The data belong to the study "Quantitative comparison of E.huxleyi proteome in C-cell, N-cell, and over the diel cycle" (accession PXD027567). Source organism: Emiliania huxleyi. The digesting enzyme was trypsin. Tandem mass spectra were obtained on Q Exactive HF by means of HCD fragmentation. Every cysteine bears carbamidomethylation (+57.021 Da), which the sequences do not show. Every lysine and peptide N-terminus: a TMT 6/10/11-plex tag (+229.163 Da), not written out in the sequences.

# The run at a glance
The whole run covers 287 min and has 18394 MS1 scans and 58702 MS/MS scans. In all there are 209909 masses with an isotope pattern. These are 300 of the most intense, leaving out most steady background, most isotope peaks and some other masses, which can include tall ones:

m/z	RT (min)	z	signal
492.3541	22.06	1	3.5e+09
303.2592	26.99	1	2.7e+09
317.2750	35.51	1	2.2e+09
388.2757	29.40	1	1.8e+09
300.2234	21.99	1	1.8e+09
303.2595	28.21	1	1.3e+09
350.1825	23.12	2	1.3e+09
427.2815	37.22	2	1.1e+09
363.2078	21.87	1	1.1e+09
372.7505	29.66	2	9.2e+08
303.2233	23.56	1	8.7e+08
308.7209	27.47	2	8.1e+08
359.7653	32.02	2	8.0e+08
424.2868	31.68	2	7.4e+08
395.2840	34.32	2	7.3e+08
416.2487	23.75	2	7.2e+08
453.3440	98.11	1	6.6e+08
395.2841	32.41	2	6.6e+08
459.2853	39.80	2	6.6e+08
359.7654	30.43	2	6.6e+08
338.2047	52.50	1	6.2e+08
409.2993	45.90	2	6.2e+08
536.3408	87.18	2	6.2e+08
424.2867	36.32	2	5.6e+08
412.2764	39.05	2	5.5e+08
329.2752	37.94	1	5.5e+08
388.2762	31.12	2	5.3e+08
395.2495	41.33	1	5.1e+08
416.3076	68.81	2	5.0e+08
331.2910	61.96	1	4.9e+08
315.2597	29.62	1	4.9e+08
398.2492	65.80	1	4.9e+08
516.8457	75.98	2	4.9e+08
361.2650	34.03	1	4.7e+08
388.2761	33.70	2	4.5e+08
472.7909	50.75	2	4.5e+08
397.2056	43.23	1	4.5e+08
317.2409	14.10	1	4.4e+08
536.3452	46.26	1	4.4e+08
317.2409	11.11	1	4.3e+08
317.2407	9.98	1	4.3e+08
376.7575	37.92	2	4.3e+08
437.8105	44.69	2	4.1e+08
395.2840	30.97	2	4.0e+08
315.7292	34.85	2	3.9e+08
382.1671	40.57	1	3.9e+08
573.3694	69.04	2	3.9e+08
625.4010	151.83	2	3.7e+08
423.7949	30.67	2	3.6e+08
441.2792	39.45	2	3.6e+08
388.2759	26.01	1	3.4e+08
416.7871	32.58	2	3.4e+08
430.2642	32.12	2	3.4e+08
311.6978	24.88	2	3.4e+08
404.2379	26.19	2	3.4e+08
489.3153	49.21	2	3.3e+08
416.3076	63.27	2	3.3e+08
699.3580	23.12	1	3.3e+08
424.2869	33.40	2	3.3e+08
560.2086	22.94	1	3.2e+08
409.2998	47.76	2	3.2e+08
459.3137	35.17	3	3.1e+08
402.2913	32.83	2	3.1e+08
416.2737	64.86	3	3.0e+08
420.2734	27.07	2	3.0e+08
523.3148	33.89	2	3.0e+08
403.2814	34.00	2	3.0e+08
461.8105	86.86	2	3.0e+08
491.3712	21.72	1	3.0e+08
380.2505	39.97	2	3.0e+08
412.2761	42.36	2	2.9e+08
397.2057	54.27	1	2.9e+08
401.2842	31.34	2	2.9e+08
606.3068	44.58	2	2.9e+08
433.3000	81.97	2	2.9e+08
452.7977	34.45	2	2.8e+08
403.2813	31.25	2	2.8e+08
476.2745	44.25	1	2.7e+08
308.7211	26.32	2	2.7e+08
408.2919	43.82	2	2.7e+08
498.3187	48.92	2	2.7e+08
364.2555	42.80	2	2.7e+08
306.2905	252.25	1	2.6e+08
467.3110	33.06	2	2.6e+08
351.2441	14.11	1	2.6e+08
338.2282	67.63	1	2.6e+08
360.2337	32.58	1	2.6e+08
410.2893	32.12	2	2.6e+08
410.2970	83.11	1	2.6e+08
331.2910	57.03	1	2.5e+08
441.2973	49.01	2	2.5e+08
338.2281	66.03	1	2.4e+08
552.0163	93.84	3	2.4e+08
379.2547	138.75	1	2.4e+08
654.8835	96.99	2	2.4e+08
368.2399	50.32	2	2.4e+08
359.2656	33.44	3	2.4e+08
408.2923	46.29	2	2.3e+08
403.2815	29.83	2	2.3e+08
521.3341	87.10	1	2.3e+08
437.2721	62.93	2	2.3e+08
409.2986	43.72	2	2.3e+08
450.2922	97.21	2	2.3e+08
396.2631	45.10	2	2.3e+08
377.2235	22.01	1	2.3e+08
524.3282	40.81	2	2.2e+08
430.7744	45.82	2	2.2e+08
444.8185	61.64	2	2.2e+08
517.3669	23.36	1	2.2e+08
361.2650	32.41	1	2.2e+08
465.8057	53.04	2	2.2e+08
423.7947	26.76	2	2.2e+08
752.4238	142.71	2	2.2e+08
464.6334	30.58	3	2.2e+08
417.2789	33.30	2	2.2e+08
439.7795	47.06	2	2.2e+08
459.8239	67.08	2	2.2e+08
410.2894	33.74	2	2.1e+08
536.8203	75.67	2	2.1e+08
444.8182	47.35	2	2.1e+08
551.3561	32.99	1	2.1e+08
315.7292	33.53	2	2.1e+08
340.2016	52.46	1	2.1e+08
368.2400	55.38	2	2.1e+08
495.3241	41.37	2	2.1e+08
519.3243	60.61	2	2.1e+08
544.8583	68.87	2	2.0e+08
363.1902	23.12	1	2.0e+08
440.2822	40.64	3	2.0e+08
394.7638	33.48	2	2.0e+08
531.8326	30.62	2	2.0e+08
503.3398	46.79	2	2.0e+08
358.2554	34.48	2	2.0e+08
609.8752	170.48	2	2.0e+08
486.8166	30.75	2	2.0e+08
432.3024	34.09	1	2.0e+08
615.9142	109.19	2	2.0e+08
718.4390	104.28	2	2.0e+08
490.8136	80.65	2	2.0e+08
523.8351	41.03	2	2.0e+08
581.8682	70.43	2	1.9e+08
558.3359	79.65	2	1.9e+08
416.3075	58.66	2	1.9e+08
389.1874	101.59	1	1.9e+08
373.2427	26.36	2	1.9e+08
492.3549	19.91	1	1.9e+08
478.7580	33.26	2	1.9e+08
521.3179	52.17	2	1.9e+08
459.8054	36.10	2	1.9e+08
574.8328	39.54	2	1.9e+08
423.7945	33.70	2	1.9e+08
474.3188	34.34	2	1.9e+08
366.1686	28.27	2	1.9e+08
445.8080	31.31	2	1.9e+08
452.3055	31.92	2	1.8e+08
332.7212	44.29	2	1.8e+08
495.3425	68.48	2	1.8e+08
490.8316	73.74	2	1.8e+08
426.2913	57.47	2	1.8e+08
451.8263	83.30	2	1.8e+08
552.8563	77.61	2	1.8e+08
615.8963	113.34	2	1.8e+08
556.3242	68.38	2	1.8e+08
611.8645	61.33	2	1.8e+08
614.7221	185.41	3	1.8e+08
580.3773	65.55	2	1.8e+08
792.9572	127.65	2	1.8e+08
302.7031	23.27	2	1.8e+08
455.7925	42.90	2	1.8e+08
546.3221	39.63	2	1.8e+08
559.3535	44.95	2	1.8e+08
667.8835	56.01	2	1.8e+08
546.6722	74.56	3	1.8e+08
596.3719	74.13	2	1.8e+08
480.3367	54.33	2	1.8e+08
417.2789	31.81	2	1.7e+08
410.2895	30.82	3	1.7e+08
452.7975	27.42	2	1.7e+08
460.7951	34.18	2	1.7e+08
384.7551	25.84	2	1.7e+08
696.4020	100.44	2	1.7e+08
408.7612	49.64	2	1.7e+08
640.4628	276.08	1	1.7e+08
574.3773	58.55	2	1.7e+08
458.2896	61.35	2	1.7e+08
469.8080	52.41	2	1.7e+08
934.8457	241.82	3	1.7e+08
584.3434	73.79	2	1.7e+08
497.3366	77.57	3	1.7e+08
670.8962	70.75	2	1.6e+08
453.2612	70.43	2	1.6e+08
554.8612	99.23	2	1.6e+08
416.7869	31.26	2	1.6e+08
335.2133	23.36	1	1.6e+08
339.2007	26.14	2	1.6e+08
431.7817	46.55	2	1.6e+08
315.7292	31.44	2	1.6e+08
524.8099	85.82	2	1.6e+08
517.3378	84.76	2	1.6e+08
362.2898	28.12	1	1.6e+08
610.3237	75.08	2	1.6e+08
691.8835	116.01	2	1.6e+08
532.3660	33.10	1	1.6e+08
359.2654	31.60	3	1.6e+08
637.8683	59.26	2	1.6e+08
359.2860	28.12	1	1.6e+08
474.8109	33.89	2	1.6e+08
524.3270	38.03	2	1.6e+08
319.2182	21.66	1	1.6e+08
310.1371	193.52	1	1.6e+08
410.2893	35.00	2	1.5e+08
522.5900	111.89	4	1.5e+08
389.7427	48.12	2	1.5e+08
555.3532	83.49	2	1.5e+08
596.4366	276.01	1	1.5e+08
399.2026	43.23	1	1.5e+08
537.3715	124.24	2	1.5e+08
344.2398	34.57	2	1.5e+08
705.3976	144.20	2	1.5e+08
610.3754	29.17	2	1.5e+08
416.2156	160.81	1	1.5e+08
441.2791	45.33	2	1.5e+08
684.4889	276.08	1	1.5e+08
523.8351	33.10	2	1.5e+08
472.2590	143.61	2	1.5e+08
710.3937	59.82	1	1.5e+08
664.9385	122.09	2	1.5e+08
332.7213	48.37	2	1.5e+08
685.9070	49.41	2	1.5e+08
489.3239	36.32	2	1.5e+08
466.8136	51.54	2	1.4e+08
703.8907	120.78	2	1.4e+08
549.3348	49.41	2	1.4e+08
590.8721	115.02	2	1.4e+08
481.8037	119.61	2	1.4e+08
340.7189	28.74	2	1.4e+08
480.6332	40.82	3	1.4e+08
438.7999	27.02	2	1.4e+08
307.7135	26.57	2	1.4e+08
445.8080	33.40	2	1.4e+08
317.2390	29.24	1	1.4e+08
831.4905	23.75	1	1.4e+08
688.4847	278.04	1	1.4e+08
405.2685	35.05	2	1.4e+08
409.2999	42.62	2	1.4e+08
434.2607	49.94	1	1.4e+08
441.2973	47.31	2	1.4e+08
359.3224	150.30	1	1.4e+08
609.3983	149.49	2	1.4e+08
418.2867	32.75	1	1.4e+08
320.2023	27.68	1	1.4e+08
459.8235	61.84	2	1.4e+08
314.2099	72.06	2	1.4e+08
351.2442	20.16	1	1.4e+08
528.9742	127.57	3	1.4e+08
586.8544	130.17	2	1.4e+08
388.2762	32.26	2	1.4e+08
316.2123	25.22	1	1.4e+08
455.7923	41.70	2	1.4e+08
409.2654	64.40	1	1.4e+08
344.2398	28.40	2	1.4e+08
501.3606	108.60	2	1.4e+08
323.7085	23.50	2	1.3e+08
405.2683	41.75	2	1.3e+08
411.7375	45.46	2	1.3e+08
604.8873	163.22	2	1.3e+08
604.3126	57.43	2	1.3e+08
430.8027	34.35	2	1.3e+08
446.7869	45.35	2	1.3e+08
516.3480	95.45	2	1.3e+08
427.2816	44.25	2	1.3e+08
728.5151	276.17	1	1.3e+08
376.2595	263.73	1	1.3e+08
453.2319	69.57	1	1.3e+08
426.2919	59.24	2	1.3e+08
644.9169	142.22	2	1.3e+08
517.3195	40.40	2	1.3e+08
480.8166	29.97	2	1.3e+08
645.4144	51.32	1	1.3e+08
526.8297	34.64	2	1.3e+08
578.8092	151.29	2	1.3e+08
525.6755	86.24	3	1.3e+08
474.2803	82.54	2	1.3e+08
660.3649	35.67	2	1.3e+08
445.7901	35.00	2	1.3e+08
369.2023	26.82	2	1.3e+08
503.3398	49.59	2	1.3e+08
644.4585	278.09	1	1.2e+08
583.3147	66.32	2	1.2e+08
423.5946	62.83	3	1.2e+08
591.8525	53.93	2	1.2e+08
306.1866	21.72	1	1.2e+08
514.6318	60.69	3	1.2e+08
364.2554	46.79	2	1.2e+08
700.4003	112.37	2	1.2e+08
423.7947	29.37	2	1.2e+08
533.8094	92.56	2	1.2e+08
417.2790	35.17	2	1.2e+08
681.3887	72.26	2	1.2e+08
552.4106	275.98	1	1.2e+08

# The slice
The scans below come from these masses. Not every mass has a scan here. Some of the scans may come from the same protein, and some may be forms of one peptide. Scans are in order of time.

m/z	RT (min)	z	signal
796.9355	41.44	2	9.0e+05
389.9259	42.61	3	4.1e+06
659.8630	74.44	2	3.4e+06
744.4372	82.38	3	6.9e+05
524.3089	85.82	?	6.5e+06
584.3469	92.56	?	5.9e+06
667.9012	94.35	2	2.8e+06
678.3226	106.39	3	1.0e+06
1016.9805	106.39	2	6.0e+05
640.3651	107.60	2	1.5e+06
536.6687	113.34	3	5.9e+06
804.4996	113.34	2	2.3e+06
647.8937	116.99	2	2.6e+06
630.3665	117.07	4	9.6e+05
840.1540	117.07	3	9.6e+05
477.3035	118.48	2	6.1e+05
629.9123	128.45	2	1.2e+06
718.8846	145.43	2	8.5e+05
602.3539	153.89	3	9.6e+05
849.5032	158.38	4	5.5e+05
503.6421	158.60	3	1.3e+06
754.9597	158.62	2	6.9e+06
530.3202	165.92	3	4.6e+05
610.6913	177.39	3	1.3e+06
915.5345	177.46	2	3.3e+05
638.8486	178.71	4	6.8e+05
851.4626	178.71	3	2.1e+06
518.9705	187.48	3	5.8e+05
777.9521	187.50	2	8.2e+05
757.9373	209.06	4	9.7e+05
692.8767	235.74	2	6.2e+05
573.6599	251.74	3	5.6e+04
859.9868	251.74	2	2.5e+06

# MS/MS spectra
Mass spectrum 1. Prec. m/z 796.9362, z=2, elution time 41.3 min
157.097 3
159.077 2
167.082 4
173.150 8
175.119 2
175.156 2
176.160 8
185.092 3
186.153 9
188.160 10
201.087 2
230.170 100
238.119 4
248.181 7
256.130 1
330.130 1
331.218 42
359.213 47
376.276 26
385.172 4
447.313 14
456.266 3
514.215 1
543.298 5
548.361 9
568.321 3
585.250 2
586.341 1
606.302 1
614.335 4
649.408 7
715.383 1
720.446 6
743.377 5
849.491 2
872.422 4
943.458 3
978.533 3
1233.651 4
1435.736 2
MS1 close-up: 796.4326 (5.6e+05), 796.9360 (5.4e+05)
Peak assignments:
  376.276 y1 +K
  447.313 y2 +A
  548.361 y3 +T
  649.408 y4 +T
  720.446 y5 +A
  849.491 y6 +E
  978.533 y7 +E
  1233.651 y10 +PSA
  359.213 b1 +E
  456.266 b2 +P
  543.298 b3 +S
  614.335 b4 +A
  743.377 b5 +E
  872.422 b6 +E
  943.458 b7 +A
  331.218 a1
  586.341 a4
  715.383 a5
  157.097 internal-PS-CO
  159.077 internal-SA
  167.082 internal-PS-H2O
  185.092 internal-PS
  201.087 internal-AE
  238.119 internal-PSA-H2O
  256.130 internal-PSA
  330.130 internal-AEE
  385.172 internal-PSAE
  514.215 internal-PSAEE
  585.250 internal-PSAEEA
  230.170 cleaved tag
Best hit: EPSAEEATTAK at M+1
Estimated confidence: 99%
Other contenders: none
Protein: Dihydrolipoamide acetyltransferase component of pyruvate dehydrogenase complex (EMIHUDRAFT_62303, R1BC38)

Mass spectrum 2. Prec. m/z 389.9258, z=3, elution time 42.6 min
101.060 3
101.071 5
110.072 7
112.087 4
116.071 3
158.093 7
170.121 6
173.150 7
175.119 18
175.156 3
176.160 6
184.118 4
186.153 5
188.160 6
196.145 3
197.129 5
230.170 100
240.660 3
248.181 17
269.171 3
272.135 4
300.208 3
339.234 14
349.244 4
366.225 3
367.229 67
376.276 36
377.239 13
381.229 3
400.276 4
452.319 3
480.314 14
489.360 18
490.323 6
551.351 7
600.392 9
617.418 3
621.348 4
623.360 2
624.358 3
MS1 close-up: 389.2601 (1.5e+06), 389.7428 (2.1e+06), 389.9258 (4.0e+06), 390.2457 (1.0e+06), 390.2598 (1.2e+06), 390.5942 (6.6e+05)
Peak assignments: -
Best hit: none found

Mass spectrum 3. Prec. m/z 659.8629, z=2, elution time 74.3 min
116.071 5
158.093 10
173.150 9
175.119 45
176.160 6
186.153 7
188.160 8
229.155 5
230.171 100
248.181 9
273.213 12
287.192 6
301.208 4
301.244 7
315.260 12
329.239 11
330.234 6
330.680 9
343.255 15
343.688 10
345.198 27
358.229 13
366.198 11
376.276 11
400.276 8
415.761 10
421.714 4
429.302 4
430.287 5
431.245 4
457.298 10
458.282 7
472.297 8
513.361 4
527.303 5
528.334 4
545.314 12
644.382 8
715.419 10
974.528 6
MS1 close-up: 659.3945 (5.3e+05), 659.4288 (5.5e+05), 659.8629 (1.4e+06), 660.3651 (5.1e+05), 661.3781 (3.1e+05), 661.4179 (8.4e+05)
Peak assignments:
  175.119 y1 +R
  974.528 y9
  345.198 b1 +D
  458.282 b2 +I
  545.314 b3 +S
  644.382 b4 +V
  715.419 b5 +A
  158.093 y1-NH3
  527.303 b3-H2O
  430.287 a2
  230.171 cleaved tag
Best hit: DISVAVNTDR
Estimated confidence: 99%
Other contenders: none
Protein: Dihydrolipoamide acetyltransferase component of pyruvate dehydrogenase complex (EMIHUDRAFT_62303, R1BC38)

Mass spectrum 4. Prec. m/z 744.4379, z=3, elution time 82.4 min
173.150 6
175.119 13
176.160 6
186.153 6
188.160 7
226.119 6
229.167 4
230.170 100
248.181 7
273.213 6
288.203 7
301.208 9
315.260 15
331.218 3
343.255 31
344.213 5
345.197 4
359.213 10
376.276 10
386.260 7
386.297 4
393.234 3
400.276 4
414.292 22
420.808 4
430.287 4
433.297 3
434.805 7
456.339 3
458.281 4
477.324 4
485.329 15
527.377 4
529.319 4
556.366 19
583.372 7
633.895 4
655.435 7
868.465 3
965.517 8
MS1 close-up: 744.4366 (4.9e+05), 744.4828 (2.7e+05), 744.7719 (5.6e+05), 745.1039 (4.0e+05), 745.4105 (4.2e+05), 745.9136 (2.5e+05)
Peak assignments:
  175.119 y1 +R
  868.465 y8
  965.517 y9 +P
  343.255 b1 +I
  414.292 b2 +A
  434.805 b4(2+) +PK
  583.372 b7(2+) +PAE
  633.895 b8(2+) +T
  315.260 a1
  386.297 a2
  230.170 cleaved tag
Best hit: IAPKPAETPPQVSGPQR
Estimated confidence: 90%
Other contenders: none
Protein: EF-hand domain-containing protein (EHUX00137_LOCUS14077, A0A7S3S4N5)

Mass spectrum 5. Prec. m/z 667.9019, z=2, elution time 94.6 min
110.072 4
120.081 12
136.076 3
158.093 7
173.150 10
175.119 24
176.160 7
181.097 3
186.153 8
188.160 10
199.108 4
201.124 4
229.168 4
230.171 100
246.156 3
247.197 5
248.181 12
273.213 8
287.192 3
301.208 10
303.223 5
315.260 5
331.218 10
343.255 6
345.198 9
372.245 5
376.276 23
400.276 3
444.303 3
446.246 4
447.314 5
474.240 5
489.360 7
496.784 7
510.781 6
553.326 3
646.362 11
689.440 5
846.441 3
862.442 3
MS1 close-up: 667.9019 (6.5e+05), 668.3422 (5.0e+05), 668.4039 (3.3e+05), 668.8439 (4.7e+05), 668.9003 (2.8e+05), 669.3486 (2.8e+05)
Peak assignments:
  376.276 y1 +K
  489.360 y2 +L
  689.440 y4 +AE
  331.218 b1 +T
  444.303 b2 +L
  646.362 b4 +SD
  846.441 b6 +AE
  303.223 a1
  230.171 cleaved tag
Best hit: TLSDAELK
Estimated confidence: 98%
Other contenders: none
Protein: Uncharacterized protein (EMIHUDRAFT_103765, R1DXP3)

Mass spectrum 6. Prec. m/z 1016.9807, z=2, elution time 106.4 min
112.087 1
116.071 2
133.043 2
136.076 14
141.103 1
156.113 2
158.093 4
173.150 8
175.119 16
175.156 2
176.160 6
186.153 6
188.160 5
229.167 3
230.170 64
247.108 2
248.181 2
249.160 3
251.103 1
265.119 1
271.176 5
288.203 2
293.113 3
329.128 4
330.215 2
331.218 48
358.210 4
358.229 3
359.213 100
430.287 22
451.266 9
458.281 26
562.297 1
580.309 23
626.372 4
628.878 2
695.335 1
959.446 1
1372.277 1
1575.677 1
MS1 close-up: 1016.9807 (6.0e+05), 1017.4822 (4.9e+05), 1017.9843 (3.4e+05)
Peak assignments:
  175.119 y1 +R
  288.203 y2 +I
  451.266 y3 +Y
  580.309 y4 +E
  695.335 y5 +D
  959.446 y7 +YT
  1575.677 y13
  359.213 b1 +E
  458.281 b2 +V
  626.372 b4 +PA
  158.093 y1-NH3
  271.176 y2-NH3
  562.297 y4-H2O
  331.218 a1
  430.287 a2
  247.108 internal-YT-H2O
  251.103 internal-SY
  265.119 internal-YT
  293.113 internal-EY
  329.128 internal-PAC
  112.087 immonium R-NH3
  133.043 immonium C(cam)
  136.076 immonium Y
  230.170 cleaved tag
Best hit: EVPACNSSYTDEYIR
Estimated confidence: 99%
Other contenders: none
Protein: Dihydrolipoamide acetyltransferase component of pyruvate dehydrogenase complex (EMIHUDRAFT_62303, R1BC38)

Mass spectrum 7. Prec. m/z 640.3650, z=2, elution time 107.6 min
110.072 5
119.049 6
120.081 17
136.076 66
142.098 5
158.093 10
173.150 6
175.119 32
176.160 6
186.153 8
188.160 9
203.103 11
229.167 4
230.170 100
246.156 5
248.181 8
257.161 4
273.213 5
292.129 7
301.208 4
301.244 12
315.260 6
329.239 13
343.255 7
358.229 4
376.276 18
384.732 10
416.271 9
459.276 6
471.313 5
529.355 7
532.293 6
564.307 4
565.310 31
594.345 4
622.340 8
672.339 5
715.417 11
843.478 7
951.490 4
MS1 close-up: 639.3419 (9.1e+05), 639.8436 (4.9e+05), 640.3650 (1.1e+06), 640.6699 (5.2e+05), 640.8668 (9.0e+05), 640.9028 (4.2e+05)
Peak assignments:
  175.119 y1 +R
  565.310 y5
  951.490 y9
  329.239 b1 +V
  416.271 b2 +S
  529.355 b3 +L
  715.417 b5 +AD
  843.478 b7 +AG
  158.093 y1-NH3
  257.161 y2-NH3
  301.244 a1
  292.129 internal-AGY
  136.076 immonium Y
  230.170 cleaved tag
Best hit: VSLADAGYVR
Estimated confidence: 99%
Other contenders: none
Protein: Alpha-galactosidase (EMIHUDRAFT_433441, R1G1A5)

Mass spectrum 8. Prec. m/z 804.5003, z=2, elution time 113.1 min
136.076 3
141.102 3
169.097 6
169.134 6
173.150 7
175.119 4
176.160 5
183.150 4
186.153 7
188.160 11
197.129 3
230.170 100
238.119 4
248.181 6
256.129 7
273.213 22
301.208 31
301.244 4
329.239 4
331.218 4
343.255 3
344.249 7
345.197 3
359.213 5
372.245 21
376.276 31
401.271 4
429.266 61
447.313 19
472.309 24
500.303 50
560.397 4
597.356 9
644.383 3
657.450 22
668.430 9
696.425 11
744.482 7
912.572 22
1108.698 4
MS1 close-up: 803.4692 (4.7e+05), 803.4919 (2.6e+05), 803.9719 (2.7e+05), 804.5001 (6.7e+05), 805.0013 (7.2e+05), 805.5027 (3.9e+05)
Peak assignments:
  376.276 y1 +K
  447.313 y2 +A
  560.397 y3 +L
  657.450 y4 +P
  744.482 y5 +S
  912.572 y7 +PA
  1108.698 y9 +PV
  301.208 b1 +A
  372.245 b2 +A
  429.266 b3 +G
  500.303 b4 +A
  597.356 b5 +P
  696.425 b6 +V
  273.213 a1
  344.249 a2
  401.271 a3
  472.309 a4
  668.430 a6
  141.102 internal-AP-CO
  169.097 internal-AP
  169.134 internal-PV-CO
  197.129 internal-PV
  238.119 internal-PAS-H2O
  256.129 internal-PAS
  230.170 cleaved tag
Best hit: AAGAPVPASPLAK
Estimated confidence: 99%
Other contenders: none
Protein: Dihydrolipoamide acetyltransferase component of pyruvate dehydrogenase complex (EMIHUDRAFT_62303, R1BC38)

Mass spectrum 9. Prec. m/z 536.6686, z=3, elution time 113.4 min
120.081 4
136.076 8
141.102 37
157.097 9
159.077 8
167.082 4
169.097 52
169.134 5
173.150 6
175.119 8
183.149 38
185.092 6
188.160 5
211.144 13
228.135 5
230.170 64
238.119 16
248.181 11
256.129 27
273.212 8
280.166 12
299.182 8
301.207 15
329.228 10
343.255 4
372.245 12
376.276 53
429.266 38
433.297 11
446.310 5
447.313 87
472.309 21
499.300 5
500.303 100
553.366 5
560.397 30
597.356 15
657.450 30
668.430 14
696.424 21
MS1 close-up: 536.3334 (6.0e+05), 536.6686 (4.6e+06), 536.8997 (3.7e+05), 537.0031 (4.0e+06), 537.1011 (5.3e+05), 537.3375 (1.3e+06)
The same neutral mass as scan 8, at another charge and at about the same time. Shared peaks include scan 8's b3, b4, b5, b6, y1, y2, y3 and y4.
Peak assignments:
  376.276 y1 +K
  447.313 y2 +A
  560.397 y3 +L
  657.450 y4 +P
  329.228 y4(2+)
  301.207 b1 +A
  372.245 b2 +A
  429.266 b3 +G
  500.303 b4 +A
  597.356 b5 +P
  696.424 b6 +V
  273.212 a1
  472.309 a4
  668.430 a6
  141.102 internal-AP-CO
  157.097 internal-SP-CO
  159.077 internal-AS
  167.082 internal-SP-H2O
  169.097 internal-AP
  183.149 internal-PL-CO
  185.092 internal-SP
  211.144 internal-PL
  238.119 internal-PAS-H2O
  256.129 internal-PAS
  230.170 cleaved tag
Best hit: AAGAPVPASPLAK
Estimated confidence: 99%
Other contenders: none
Protein: Dihydrolipoamide acetyltransferase component of pyruvate dehydrogenase complex (EMIHUDRAFT_62303, R1BC38)

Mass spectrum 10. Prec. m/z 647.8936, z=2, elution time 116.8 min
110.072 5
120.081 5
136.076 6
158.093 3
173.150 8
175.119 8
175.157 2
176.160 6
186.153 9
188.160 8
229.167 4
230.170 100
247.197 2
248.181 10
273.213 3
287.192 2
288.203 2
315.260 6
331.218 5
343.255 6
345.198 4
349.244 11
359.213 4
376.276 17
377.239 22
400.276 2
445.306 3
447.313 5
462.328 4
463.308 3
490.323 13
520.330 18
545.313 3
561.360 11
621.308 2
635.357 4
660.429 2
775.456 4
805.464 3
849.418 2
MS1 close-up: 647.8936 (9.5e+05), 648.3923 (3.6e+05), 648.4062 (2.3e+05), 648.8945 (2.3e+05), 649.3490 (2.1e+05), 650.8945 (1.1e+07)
Peak assignments:
  376.276 y1 +K
  463.308 y2 +S
  520.330 y3 +G
  635.357 y4 +D
  805.464 y6 +AV
  377.239 b1 +F
  490.323 b2 +I
  561.360 b3 +A
  660.429 b4 +V
  775.456 b5 +D
  349.244 a1
  462.328 a2
  120.081 immonium F
  230.170 cleaved tag
Best hit: FIAVDGSK
Estimated confidence: 99%
Other contenders: none
Protein: Uncharacterized protein (EMIHUDRAFT_103765, R1DXP3)

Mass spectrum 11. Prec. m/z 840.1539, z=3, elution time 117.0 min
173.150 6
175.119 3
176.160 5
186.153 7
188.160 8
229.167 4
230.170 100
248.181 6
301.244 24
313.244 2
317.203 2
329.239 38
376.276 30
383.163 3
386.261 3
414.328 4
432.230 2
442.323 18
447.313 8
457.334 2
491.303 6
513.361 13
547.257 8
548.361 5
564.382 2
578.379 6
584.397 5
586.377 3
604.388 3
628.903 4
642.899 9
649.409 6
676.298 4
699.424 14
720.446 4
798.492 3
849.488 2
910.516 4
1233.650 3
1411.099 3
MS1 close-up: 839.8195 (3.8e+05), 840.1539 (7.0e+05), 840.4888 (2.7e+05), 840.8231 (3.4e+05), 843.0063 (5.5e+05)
Peak assignments:
  376.276 y1 +K
  447.313 y2 +A
  548.361 y3 +T
  649.409 y4 +T
  720.446 y5 +A
  849.488 y6 +E
  1233.650 y10
  329.239 b1 +V
  442.323 b2 +I
  513.361 b3 +A
  584.397 b4 +A
  699.424 b5 +D
  798.492 b6 +V
  578.379 b7(2+) +K
  642.899 b8(2+) +E
  301.244 a1
  414.328 a2
  457.334 internal-VK
  586.377 internal-VKE
  230.170 cleaved tag
Best hit: VIAADVKEPSAEEATTAK at M+1
Estimated confidence: 99%
Other contenders: none
Protein: Dihydrolipoamide acetyltransferase component of pyruvate dehydrogenase complex (EMIHUDRAFT_62303, R1BC38)

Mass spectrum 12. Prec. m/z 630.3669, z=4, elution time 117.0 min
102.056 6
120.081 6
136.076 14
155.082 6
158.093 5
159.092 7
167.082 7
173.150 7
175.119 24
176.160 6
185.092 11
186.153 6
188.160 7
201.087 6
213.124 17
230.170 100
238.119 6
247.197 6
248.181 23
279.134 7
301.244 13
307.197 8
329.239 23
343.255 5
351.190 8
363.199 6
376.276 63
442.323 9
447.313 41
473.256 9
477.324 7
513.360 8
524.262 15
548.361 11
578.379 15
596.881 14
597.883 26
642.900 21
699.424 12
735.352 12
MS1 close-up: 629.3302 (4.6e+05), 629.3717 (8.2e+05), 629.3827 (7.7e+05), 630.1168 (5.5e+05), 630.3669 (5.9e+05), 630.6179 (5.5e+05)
Peak assignments:
  376.276 y1 +K
  447.313 y2 +A
  548.361 y3 +T
  329.239 b1 +V
  442.323 b2 +I
  513.360 b3 +A
  699.424 b5 +AD
  578.379 b7(2+) +VK
  642.900 b8(2+) +E
  301.244 a1
  102.056 immonium E
  230.170 cleaved tag
Best hit: VIAADVKEPSAEEATTAK at M+1
Estimated confidence: 99%
Other contenders: none
Protein: Dihydrolipoamide acetyltransferase component of pyruvate dehydrogenase complex (EMIHUDRAFT_62303, R1BC38)

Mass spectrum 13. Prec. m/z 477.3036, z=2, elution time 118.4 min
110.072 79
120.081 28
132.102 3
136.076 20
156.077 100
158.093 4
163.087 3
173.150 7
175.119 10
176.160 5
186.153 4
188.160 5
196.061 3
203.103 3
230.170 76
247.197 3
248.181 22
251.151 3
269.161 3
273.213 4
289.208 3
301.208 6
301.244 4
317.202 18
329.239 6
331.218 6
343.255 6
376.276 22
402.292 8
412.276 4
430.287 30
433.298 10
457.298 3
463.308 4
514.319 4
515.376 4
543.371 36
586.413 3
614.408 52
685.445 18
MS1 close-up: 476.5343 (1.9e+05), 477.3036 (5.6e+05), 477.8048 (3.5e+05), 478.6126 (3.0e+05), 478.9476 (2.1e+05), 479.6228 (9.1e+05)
Peak assignments:
  156.077 y1 +H
  269.161 y2 +I
  317.202 b1 +S
  430.287 b2 +L
  543.371 b3 +L
  614.408 b4 +A
  685.445 b5 +A
  251.151 y2-H2O
  412.276 b2-H2O
  289.208 a1
  402.292 a2
  515.376 a3
  586.413 a4
  110.072 immonium H
  230.170 cleaved tag
Best hit: SLLAAIH
Estimated confidence: 40%
Other contenders: SLIAALH (confidence 40%)
The I/L forms fit the peaks equally well.
Protein: Condensin complex subunit 1 C-terminal domain-containing protein (EMIHUDRAFT_107073, R1D4V5), if the peptide is right

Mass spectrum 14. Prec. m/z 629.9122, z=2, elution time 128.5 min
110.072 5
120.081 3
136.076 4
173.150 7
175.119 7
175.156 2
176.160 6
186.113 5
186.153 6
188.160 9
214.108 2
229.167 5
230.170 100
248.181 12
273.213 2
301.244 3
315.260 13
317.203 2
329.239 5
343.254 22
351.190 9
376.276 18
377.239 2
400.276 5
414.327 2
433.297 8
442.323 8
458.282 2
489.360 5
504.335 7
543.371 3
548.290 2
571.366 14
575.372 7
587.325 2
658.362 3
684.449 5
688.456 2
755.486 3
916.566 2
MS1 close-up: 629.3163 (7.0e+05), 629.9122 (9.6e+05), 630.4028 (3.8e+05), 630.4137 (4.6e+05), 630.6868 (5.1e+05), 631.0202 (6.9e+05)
Peak assignments:
  376.276 y1 +K
  433.297 y2 +G
  504.335 y3 +A
  575.372 y4 +A
  688.456 y5 +I
  916.566 y7 +VE
  343.254 b1 +L
  442.323 b2 +V
  571.366 b3 +E
  684.449 b4 +I
  755.486 b5 +A
  315.260 a1
  414.327 a2
  543.371 a3
  230.170 cleaved tag
Best hit: LVEIAAGK
Estimated confidence: 99%
Other contenders: none
Protein: THIF-type NAD/FAD binding fold domain-containing protein (EHUX00137_LOCUS29580, A0A7S3SZL1)

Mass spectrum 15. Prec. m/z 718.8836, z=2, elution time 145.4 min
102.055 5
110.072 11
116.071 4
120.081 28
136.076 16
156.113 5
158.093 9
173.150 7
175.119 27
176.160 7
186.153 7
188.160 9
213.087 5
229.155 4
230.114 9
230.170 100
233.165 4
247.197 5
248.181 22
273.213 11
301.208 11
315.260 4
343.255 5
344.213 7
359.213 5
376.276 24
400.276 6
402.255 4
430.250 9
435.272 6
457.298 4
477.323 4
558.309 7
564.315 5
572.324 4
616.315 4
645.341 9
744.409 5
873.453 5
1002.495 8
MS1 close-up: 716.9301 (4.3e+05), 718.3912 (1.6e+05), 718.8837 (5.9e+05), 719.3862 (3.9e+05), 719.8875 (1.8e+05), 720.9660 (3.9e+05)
Peak assignments:
  175.119 y1 +R
  435.272 y3 +FL
  564.315 y4 +E
  301.208 b1 +A
  430.250 b2 +E
  558.309 b3 +Q
  645.341 b4 +S
  744.409 b5 +V
  873.453 b6 +E
  1002.495 b7 +E
  158.093 y1-NH3
  273.213 a1
  402.255 a2
  102.055 immonium E
  120.081 immonium F
  230.170 cleaved tag
Best hit: AEQSVEEFLR
Estimated confidence: 99%
Other contenders: none
Protein: EF-hand domain-containing protein (EHUX00137_LOCUS14077, A0A7S3S4N5)

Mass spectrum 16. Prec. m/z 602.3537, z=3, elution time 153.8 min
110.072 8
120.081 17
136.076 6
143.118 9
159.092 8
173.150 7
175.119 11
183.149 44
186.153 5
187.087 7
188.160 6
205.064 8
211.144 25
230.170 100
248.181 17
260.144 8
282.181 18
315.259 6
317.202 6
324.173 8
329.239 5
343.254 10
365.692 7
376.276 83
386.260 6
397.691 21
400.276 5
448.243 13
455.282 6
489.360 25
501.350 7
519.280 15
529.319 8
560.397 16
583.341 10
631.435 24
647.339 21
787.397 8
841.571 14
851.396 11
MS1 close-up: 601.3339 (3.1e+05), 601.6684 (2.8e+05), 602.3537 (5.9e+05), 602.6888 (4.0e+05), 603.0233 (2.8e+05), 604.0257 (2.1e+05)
Peak assignments:
  376.276 y1 +K
  489.360 y2 +L
  560.397 y3 +A
  631.435 y4 +A
  841.571 y6 +PL
  448.243 b2 +M[Oxidation]A
  519.280 b3 +A
  647.339 b4 +Q
  851.396 b6 +M[Oxidation]G
  455.282 b3-CH4SO
  583.341 b4-CH4SO
  787.397 b6-CH4SO
  282.181 internal-PLA
  230.170 cleaved tag
Best hit: M[Oxidation]AAQM[Oxidation]GIPLAALK
Estimated confidence: 99%
Other contenders: none
Protein: Dihydrolipoamide acetyltransferase component of pyruvate dehydrogenase complex (EMIHUDRAFT_62303, R1BC38)

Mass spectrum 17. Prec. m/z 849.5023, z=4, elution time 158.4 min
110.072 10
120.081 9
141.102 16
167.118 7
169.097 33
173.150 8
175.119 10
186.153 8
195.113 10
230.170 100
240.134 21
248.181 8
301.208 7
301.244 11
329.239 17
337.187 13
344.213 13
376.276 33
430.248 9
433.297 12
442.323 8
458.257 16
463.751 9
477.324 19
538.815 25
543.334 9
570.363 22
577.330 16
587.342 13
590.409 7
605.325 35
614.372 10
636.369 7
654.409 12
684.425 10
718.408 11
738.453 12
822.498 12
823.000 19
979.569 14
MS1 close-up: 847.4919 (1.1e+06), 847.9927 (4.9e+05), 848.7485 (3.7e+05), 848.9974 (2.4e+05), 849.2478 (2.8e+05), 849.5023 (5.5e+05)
Peak assignments:
  175.119 y1 +R
  979.569 y11
  538.815 y12(2+) +P
  587.342 y13(2+) +P
  301.208 b1 +A
  430.248 b2 +E
  543.334 b3 +L
  614.372 b4 +A
  570.363 b7(2+) +PAK
  654.409 b9(2+) +PA
  738.453 b11(2+) +PA
  822.498 b13(2+) +PA
  240.134 internal-APA
  337.187 internal-PAPA
  230.170 cleaved tag
  823.000 b13(2+) iso1
Best hit: AELAPAKPAPAPAPAAAAPPPPPAGVVAAAAPR at M+3
Estimated confidence: 90%
Other contenders: none
Protein: Dihydrolipoamide acetyltransferase component of pyruvate dehydrogenase complex (EMIHUDRAFT_62303, R1BC38)

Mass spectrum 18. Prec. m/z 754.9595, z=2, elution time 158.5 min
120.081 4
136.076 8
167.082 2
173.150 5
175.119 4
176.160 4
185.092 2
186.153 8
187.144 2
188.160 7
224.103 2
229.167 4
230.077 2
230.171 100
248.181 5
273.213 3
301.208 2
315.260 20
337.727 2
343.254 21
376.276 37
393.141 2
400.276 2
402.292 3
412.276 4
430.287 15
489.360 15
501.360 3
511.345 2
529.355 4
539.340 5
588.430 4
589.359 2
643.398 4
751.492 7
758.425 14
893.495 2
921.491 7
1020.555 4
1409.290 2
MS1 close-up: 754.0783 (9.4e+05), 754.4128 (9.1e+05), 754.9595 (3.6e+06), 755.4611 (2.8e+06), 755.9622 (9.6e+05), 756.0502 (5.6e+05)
Peak assignments:
  376.276 y1 +K
  489.360 y2 +I
  588.430 y3 +V
  751.492 y4 +Y
  343.254 b1 +I
  430.287 b2 +S
  529.355 b3 +V
  643.398 b4 +N
  758.425 b5 +D
  921.491 b6 +Y
  1020.555 b7 +V
  412.276 b2-H2O
  511.345 b3-H2O
  315.260 a1
  402.292 a2
  501.360 a3
  893.495 a6
  230.077 internal-ND
  393.141 internal-NDY
  136.076 immonium Y
  230.171 cleaved tag
Best hit: ISVNDYVIK
Estimated confidence: 99%
Other contenders: none
Protein: Dihydrolipoamide acetyltransferase component of pyruvate dehydrogenase complex (EMIHUDRAFT_62303, R1BC38)

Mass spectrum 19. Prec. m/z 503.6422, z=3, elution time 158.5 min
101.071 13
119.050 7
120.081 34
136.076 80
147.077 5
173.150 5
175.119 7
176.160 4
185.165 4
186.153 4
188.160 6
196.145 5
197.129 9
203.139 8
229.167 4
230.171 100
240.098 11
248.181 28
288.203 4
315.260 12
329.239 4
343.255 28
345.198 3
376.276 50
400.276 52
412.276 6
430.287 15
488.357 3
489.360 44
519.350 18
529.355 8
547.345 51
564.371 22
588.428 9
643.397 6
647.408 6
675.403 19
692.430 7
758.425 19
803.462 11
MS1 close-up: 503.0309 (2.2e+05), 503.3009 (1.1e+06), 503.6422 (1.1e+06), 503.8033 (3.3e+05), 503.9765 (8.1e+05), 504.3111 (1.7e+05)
Same neutral mass as scan 18, at another charge and at about the same time. Shared peaks include scan 18's b1, b2, b3, b4, b5, y1, y2 and y3.
Peak assignments:
  376.276 y1 +K
  489.360 y2 +I
  588.428 y3 +V
  343.255 b1 +I
  430.287 b2 +S
  529.355 b3 +V
  643.397 b4 +N
  758.425 b5 +D
  412.276 b2-H2O
  315.260 a1
  136.076 immonium Y
  230.171 cleaved tag
Best hit: ISVNDYVIK
Estimated confidence: 99%
Other contenders: none
Protein: Dihydrolipoamide acetyltransferase component of pyruvate dehydrogenase complex (EMIHUDRAFT_62303, R1BC38)

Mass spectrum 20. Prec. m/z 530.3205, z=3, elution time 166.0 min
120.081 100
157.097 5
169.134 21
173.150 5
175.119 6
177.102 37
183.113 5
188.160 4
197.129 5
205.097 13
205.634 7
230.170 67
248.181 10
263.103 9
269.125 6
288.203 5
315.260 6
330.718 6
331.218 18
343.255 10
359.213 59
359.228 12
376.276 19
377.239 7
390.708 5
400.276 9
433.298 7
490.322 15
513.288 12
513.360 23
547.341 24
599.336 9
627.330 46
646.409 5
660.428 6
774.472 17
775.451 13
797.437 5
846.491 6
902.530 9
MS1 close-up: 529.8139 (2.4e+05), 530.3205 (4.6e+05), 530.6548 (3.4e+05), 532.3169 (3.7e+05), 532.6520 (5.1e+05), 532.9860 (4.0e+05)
Peak assignments:
  376.276 y1 +K
  433.298 y2 +G
  547.341 y4 +GG
  646.409 y5 +V
  377.239 b1 +F
  490.322 b2 +I
  660.428 b4 +LG
  775.451 b5 +D
  846.491 b6 +A
  120.081 immonium F
  230.170 cleaved tag
Best hit: FILGDAPVGGGK
Estimated confidence: 98%
Other contenders: none
Protein: EF-hand domain-containing protein (EHUX00137_LOCUS14077, A0A7S3S4N5)

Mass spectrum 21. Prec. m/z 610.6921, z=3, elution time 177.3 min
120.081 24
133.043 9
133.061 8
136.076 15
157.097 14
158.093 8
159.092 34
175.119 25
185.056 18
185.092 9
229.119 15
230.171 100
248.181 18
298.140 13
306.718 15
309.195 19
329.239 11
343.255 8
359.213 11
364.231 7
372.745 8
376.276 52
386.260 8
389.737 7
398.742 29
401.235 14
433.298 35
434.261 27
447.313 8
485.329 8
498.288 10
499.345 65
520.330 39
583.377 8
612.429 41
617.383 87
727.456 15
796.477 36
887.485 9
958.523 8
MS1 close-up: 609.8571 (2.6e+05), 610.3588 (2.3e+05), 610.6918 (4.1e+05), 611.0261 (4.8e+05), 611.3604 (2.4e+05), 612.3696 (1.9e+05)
Peak assignments:
  376.276 y1 +K
  433.298 y2 +G
  520.330 y3 +S
  617.383 y4 +P
  309.195 y4(2+)
  329.239 b1 +V
  386.260 b2 +G
  499.345 b3 +L
  612.429 b4 +L
  727.456 b5 +D
  887.485 b6 +C
  958.523 b7 +A
  157.097 internal-PS-CO
  185.092 internal-PS
  229.119 internal-LD
  133.043 immonium C(cam)
  230.171 cleaved tag
Best hit: VGLLDCAAALPSGK
Estimated confidence: 99%
Other contenders: none
Protein: Uncharacterized protein (EMIHUDRAFT_103765, R1DXP3)

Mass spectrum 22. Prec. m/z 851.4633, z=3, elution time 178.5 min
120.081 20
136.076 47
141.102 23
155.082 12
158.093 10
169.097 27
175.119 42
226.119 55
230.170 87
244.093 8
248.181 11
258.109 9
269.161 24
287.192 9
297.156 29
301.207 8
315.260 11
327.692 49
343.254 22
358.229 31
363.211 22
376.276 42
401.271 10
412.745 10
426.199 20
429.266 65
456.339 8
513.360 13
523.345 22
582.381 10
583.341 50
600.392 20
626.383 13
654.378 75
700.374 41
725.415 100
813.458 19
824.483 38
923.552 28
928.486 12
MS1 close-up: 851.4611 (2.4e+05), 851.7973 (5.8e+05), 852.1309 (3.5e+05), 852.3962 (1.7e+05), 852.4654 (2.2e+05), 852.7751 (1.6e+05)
Peak assignments:
  175.119 y1 +R
  700.374 y6
  813.458 y7 +L
  928.486 y8 +D
  287.192 b1 +G
  358.229 b2 +A
  429.266 b3 +A
  583.341 b5 +PG
  654.378 b6 +A
  725.415 b7 +A
  824.483 b8 +V
  923.552 b9 +V
  158.093 y1-NH3
  401.271 a3
  626.383 a6
  141.102 internal-AP-CO
  155.082 internal-PG
  169.097 internal-AP
  226.119 internal-APG
  258.109 internal-GAE
  297.156 internal-AAPG
  426.199 internal-PAGAE
  136.076 immonium Y
  230.170 cleaved tag
Best hit: GAAPGAAVVPAGAEYIDLPNSNIR
Estimated confidence: 99%
Other contenders: none
Protein: Dihydrolipoamide acetyltransferase component of pyruvate dehydrogenase complex (EMIHUDRAFT_62303, R1BC38)

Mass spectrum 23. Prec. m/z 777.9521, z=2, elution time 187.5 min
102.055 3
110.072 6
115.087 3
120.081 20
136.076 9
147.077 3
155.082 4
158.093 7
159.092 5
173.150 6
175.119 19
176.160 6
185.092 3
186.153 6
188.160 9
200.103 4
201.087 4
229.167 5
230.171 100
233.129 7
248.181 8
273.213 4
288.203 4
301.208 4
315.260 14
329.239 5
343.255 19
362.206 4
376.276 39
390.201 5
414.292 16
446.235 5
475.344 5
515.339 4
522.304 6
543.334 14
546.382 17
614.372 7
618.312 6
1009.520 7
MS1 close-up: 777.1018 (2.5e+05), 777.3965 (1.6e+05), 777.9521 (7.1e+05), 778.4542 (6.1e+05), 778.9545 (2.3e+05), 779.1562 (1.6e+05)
Peak assignments:
  376.276 y1 +K
  475.344 y2 +V
  546.382 y3 +A
  343.255 b1 +L
  414.292 b2 +A
  543.334 b3 +E
  1009.520 b7
  315.260 a1
  515.339 a3
  102.055 immonium E
  120.081 immonium F
  230.171 cleaved tag
Best hit: LAEFGFDAVK
Estimated confidence: 99%
Other contenders: none
Protein: Alpha-galactosidase (EMIHUDRAFT_433441, R1G1A5)

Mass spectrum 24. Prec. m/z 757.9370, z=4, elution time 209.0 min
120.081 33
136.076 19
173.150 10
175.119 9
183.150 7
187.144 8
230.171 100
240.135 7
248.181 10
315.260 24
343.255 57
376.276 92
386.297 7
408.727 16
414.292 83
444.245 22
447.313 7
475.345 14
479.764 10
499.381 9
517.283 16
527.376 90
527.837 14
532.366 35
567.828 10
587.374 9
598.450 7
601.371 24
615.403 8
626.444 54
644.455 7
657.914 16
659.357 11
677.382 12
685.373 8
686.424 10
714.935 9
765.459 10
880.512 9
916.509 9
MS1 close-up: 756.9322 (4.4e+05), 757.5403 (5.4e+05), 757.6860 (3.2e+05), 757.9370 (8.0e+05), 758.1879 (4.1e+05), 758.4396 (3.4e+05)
Peak assignments:
  376.276 y1 +K
  475.345 y2 +V
  532.366 y3 +G
  343.255 b1 +L
  527.837 b5(2+)
  601.371 b6(2+) +F
  657.914 b7(2+) +L
  686.424 b8(2+) +G
  714.935 b9(2+) +G
  765.459 b10(2+) +T
  615.403 y4-CH4SO
  517.283 y8-NH3(2+)
  880.512 b12-H2O(2+)
  315.260 a1
  120.081 immonium F
  230.171 cleaved tag
Best hit: LKPEQFLGGTFTISNLGSM[Oxidation]GVK at M+1
Estimated confidence: 90%
Other contenders: none
Protein: Dihydrolipoamide acetyltransferase component of pyruvate dehydrogenase complex (EMIHUDRAFT_62303, R1BC38)

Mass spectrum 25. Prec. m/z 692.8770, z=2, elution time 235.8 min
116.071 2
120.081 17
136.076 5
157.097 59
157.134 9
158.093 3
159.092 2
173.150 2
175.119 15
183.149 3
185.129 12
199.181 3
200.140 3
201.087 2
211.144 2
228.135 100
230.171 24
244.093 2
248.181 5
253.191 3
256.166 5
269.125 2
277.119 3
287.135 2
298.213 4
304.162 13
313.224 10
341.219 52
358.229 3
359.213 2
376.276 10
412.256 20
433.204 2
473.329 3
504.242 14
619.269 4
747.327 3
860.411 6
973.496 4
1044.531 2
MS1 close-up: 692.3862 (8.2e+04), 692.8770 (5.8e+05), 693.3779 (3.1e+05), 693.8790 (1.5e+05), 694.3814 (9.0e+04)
Peak assignments: -
Best hit: unassigned

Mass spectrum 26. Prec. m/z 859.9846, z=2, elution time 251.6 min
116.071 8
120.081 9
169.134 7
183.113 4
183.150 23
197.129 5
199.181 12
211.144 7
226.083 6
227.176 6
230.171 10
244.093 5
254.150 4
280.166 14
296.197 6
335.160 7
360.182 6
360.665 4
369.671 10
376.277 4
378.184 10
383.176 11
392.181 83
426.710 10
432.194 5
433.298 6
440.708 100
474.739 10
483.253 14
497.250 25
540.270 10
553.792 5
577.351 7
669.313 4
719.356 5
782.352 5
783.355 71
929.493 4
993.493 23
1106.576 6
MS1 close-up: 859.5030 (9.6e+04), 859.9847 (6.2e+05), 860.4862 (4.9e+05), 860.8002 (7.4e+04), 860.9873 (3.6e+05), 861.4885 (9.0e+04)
Peak assignments:
  116.071 y1 +P
  540.270 b2 +YM[Oxidation]
  669.313 b3 +E
  783.355 b4 +N
  993.493 b6 +PL
  1106.576 b7 +L
  719.356 b4-CH4SO
  929.493 b6-CH4SO
  230.171 cleaved tag
Best hit: YM[Oxidation]ENPLLLLLSAP
Estimated confidence: 99%
Other contenders: none
Protein: Dihydrolipoamide acetyltransferase component of pyruvate dehydrogenase complex (EMIHUDRAFT_62303, R1BC38)

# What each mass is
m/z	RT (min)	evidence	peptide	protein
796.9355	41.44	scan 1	EPSAEEATTAK at M+1	Dihydrolipoamide acetyltransferase component of pyruvate dehydrogenase complex (R1BC38)
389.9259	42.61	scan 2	unassigned	-
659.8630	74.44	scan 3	DISVAVNTDR	Dihydrolipoamide acetyltransferase component of pyruvate dehydrogenase complex (R1BC38)
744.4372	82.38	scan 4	IAPKPAETPPQVSGPQR	EF-hand domain-containing protein (A0A7S3S4N5)
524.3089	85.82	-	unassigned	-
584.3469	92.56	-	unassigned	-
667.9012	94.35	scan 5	TLSDAELK	Uncharacterized protein (R1DXP3)
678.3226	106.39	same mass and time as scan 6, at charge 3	EVPACNSSYTDEYIR	Dihydrolipoamide acetyltransferase component of pyruvate dehydrogenase complex (R1BC38)
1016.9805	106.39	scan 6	EVPACNSSYTDEYIR	Dihydrolipoamide acetyltransferase component of pyruvate dehydrogenase complex (R1BC38)
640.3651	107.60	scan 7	VSLADAGYVR	Alpha-galactosidase (R1G1A5)
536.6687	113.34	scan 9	AAGAPVPASPLAK	Dihydrolipoamide acetyltransferase component of pyruvate dehydrogenase complex (R1BC38)
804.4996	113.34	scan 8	AAGAPVPASPLAK	Dihydrolipoamide acetyltransferase component of pyruvate dehydrogenase complex (R1BC38)
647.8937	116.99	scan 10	FIAVDGSK	Uncharacterized protein (R1DXP3)
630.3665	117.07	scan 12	VIAADVKEPSAEEATTAK at M+1	Dihydrolipoamide acetyltransferase component of pyruvate dehydrogenase complex (R1BC38)
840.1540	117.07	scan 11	VIAADVKEPSAEEATTAK at M+1	Dihydrolipoamide acetyltransferase component of pyruvate dehydrogenase complex (R1BC38)
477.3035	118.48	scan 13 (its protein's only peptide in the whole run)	SLLAAIH (only a guess)	Condensin complex subunit 1 C-terminal domain-containing protein (R1D4V5), if the peptide is right (rests on one peptide)
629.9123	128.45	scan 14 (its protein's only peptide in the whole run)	LVEIAAGK	THIF-type NAD/FAD binding fold domain-containing protein (A0A7S3SZL1) (rests on one peptide)
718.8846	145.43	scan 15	AEQSVEEFLR	EF-hand domain-containing protein (A0A7S3S4N5)
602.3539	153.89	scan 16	M[Oxidation]AAQM[Oxidation]GIPLAALK	Dihydrolipoamide acetyltransferase component of pyruvate dehydrogenase complex (R1BC38)
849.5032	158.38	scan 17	AELAPAKPAPAPAPAAAAPPPPPAGVVAAAAPR at M+3	Dihydrolipoamide acetyltransferase component of pyruvate dehydrogenase complex (R1BC38)
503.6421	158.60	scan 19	ISVNDYVIK	Dihydrolipoamide acetyltransferase component of pyruvate dehydrogenase complex (R1BC38)
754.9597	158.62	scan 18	ISVNDYVIK	Dihydrolipoamide acetyltransferase component of pyruvate dehydrogenase complex (R1BC38)
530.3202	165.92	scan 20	FILGDAPVGGGK	EF-hand domain-containing protein (A0A7S3S4N5)
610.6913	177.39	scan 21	VGLLDCAAALPSGK	Uncharacterized protein (R1DXP3)
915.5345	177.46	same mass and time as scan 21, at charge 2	VGLLDCAAALPSGK	Uncharacterized protein (R1DXP3)
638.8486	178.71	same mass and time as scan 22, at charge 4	GAAPGAAVVPAGAEYIDLPNSNIR	Dihydrolipoamide acetyltransferase component of pyruvate dehydrogenase complex (R1BC38)
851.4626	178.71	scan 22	GAAPGAAVVPAGAEYIDLPNSNIR	Dihydrolipoamide acetyltransferase component of pyruvate dehydrogenase complex (R1BC38)
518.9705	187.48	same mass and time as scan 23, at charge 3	LAEFGFDAVK	Alpha-galactosidase (R1G1A5)
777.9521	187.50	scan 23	LAEFGFDAVK	Alpha-galactosidase (R1G1A5)
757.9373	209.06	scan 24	LKPEQFLGGTFTISNLGSM[Oxidation]GVK at M+1	Dihydrolipoamide acetyltransferase component of pyruvate dehydrogenase complex (R1BC38)
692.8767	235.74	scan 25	unassigned	-
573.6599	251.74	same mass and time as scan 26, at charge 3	YM[Oxidation]ENPLLLLLSAP	Dihydrolipoamide acetyltransferase component of pyruvate dehydrogenase complex (R1BC38)
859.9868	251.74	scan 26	YM[Oxidation]ENPLLLLLSAP	Dihydrolipoamide acetyltransferase component of pyruvate dehydrogenase complex (R1BC38)

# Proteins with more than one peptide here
- Scans 1, 3, 6, 8, 9, 11, 12, 16, 17, 18, 19, 22, 24 and 26: 11 peptides of Dihydrolipoamide acetyltransferase component of pyruvate dehydrogenase complex (EMIHUDRAFT_62303, R1BC38). These scans cover residues 133-178, 180-192, 200-241, 298-306, 314-328, 337-346, 372-393 and 456-468 of its 468 residues.
- Scans 4, 15 and 20: 3 peptides of EF-hand domain-containing protein (EHUX00137_LOCUS14077, A0A7S3S4N5). These scans cover residues 461-477, 509-520 and 850-859 of its 1014 residues.
- Scans 5, 10 and 21: 3 peptides of Uncharacterized protein (EMIHUDRAFT_103765, R1DXP3). These scans cover residues 93-106, 208-215 and 266-273 of its 335 residues.
- Scans 7 and 23: 2 peptides of Alpha-galactosidase (EMIHUDRAFT_433441, R1G1A5). These scans cover residues 71-80 and 158-167 of its 462 residues.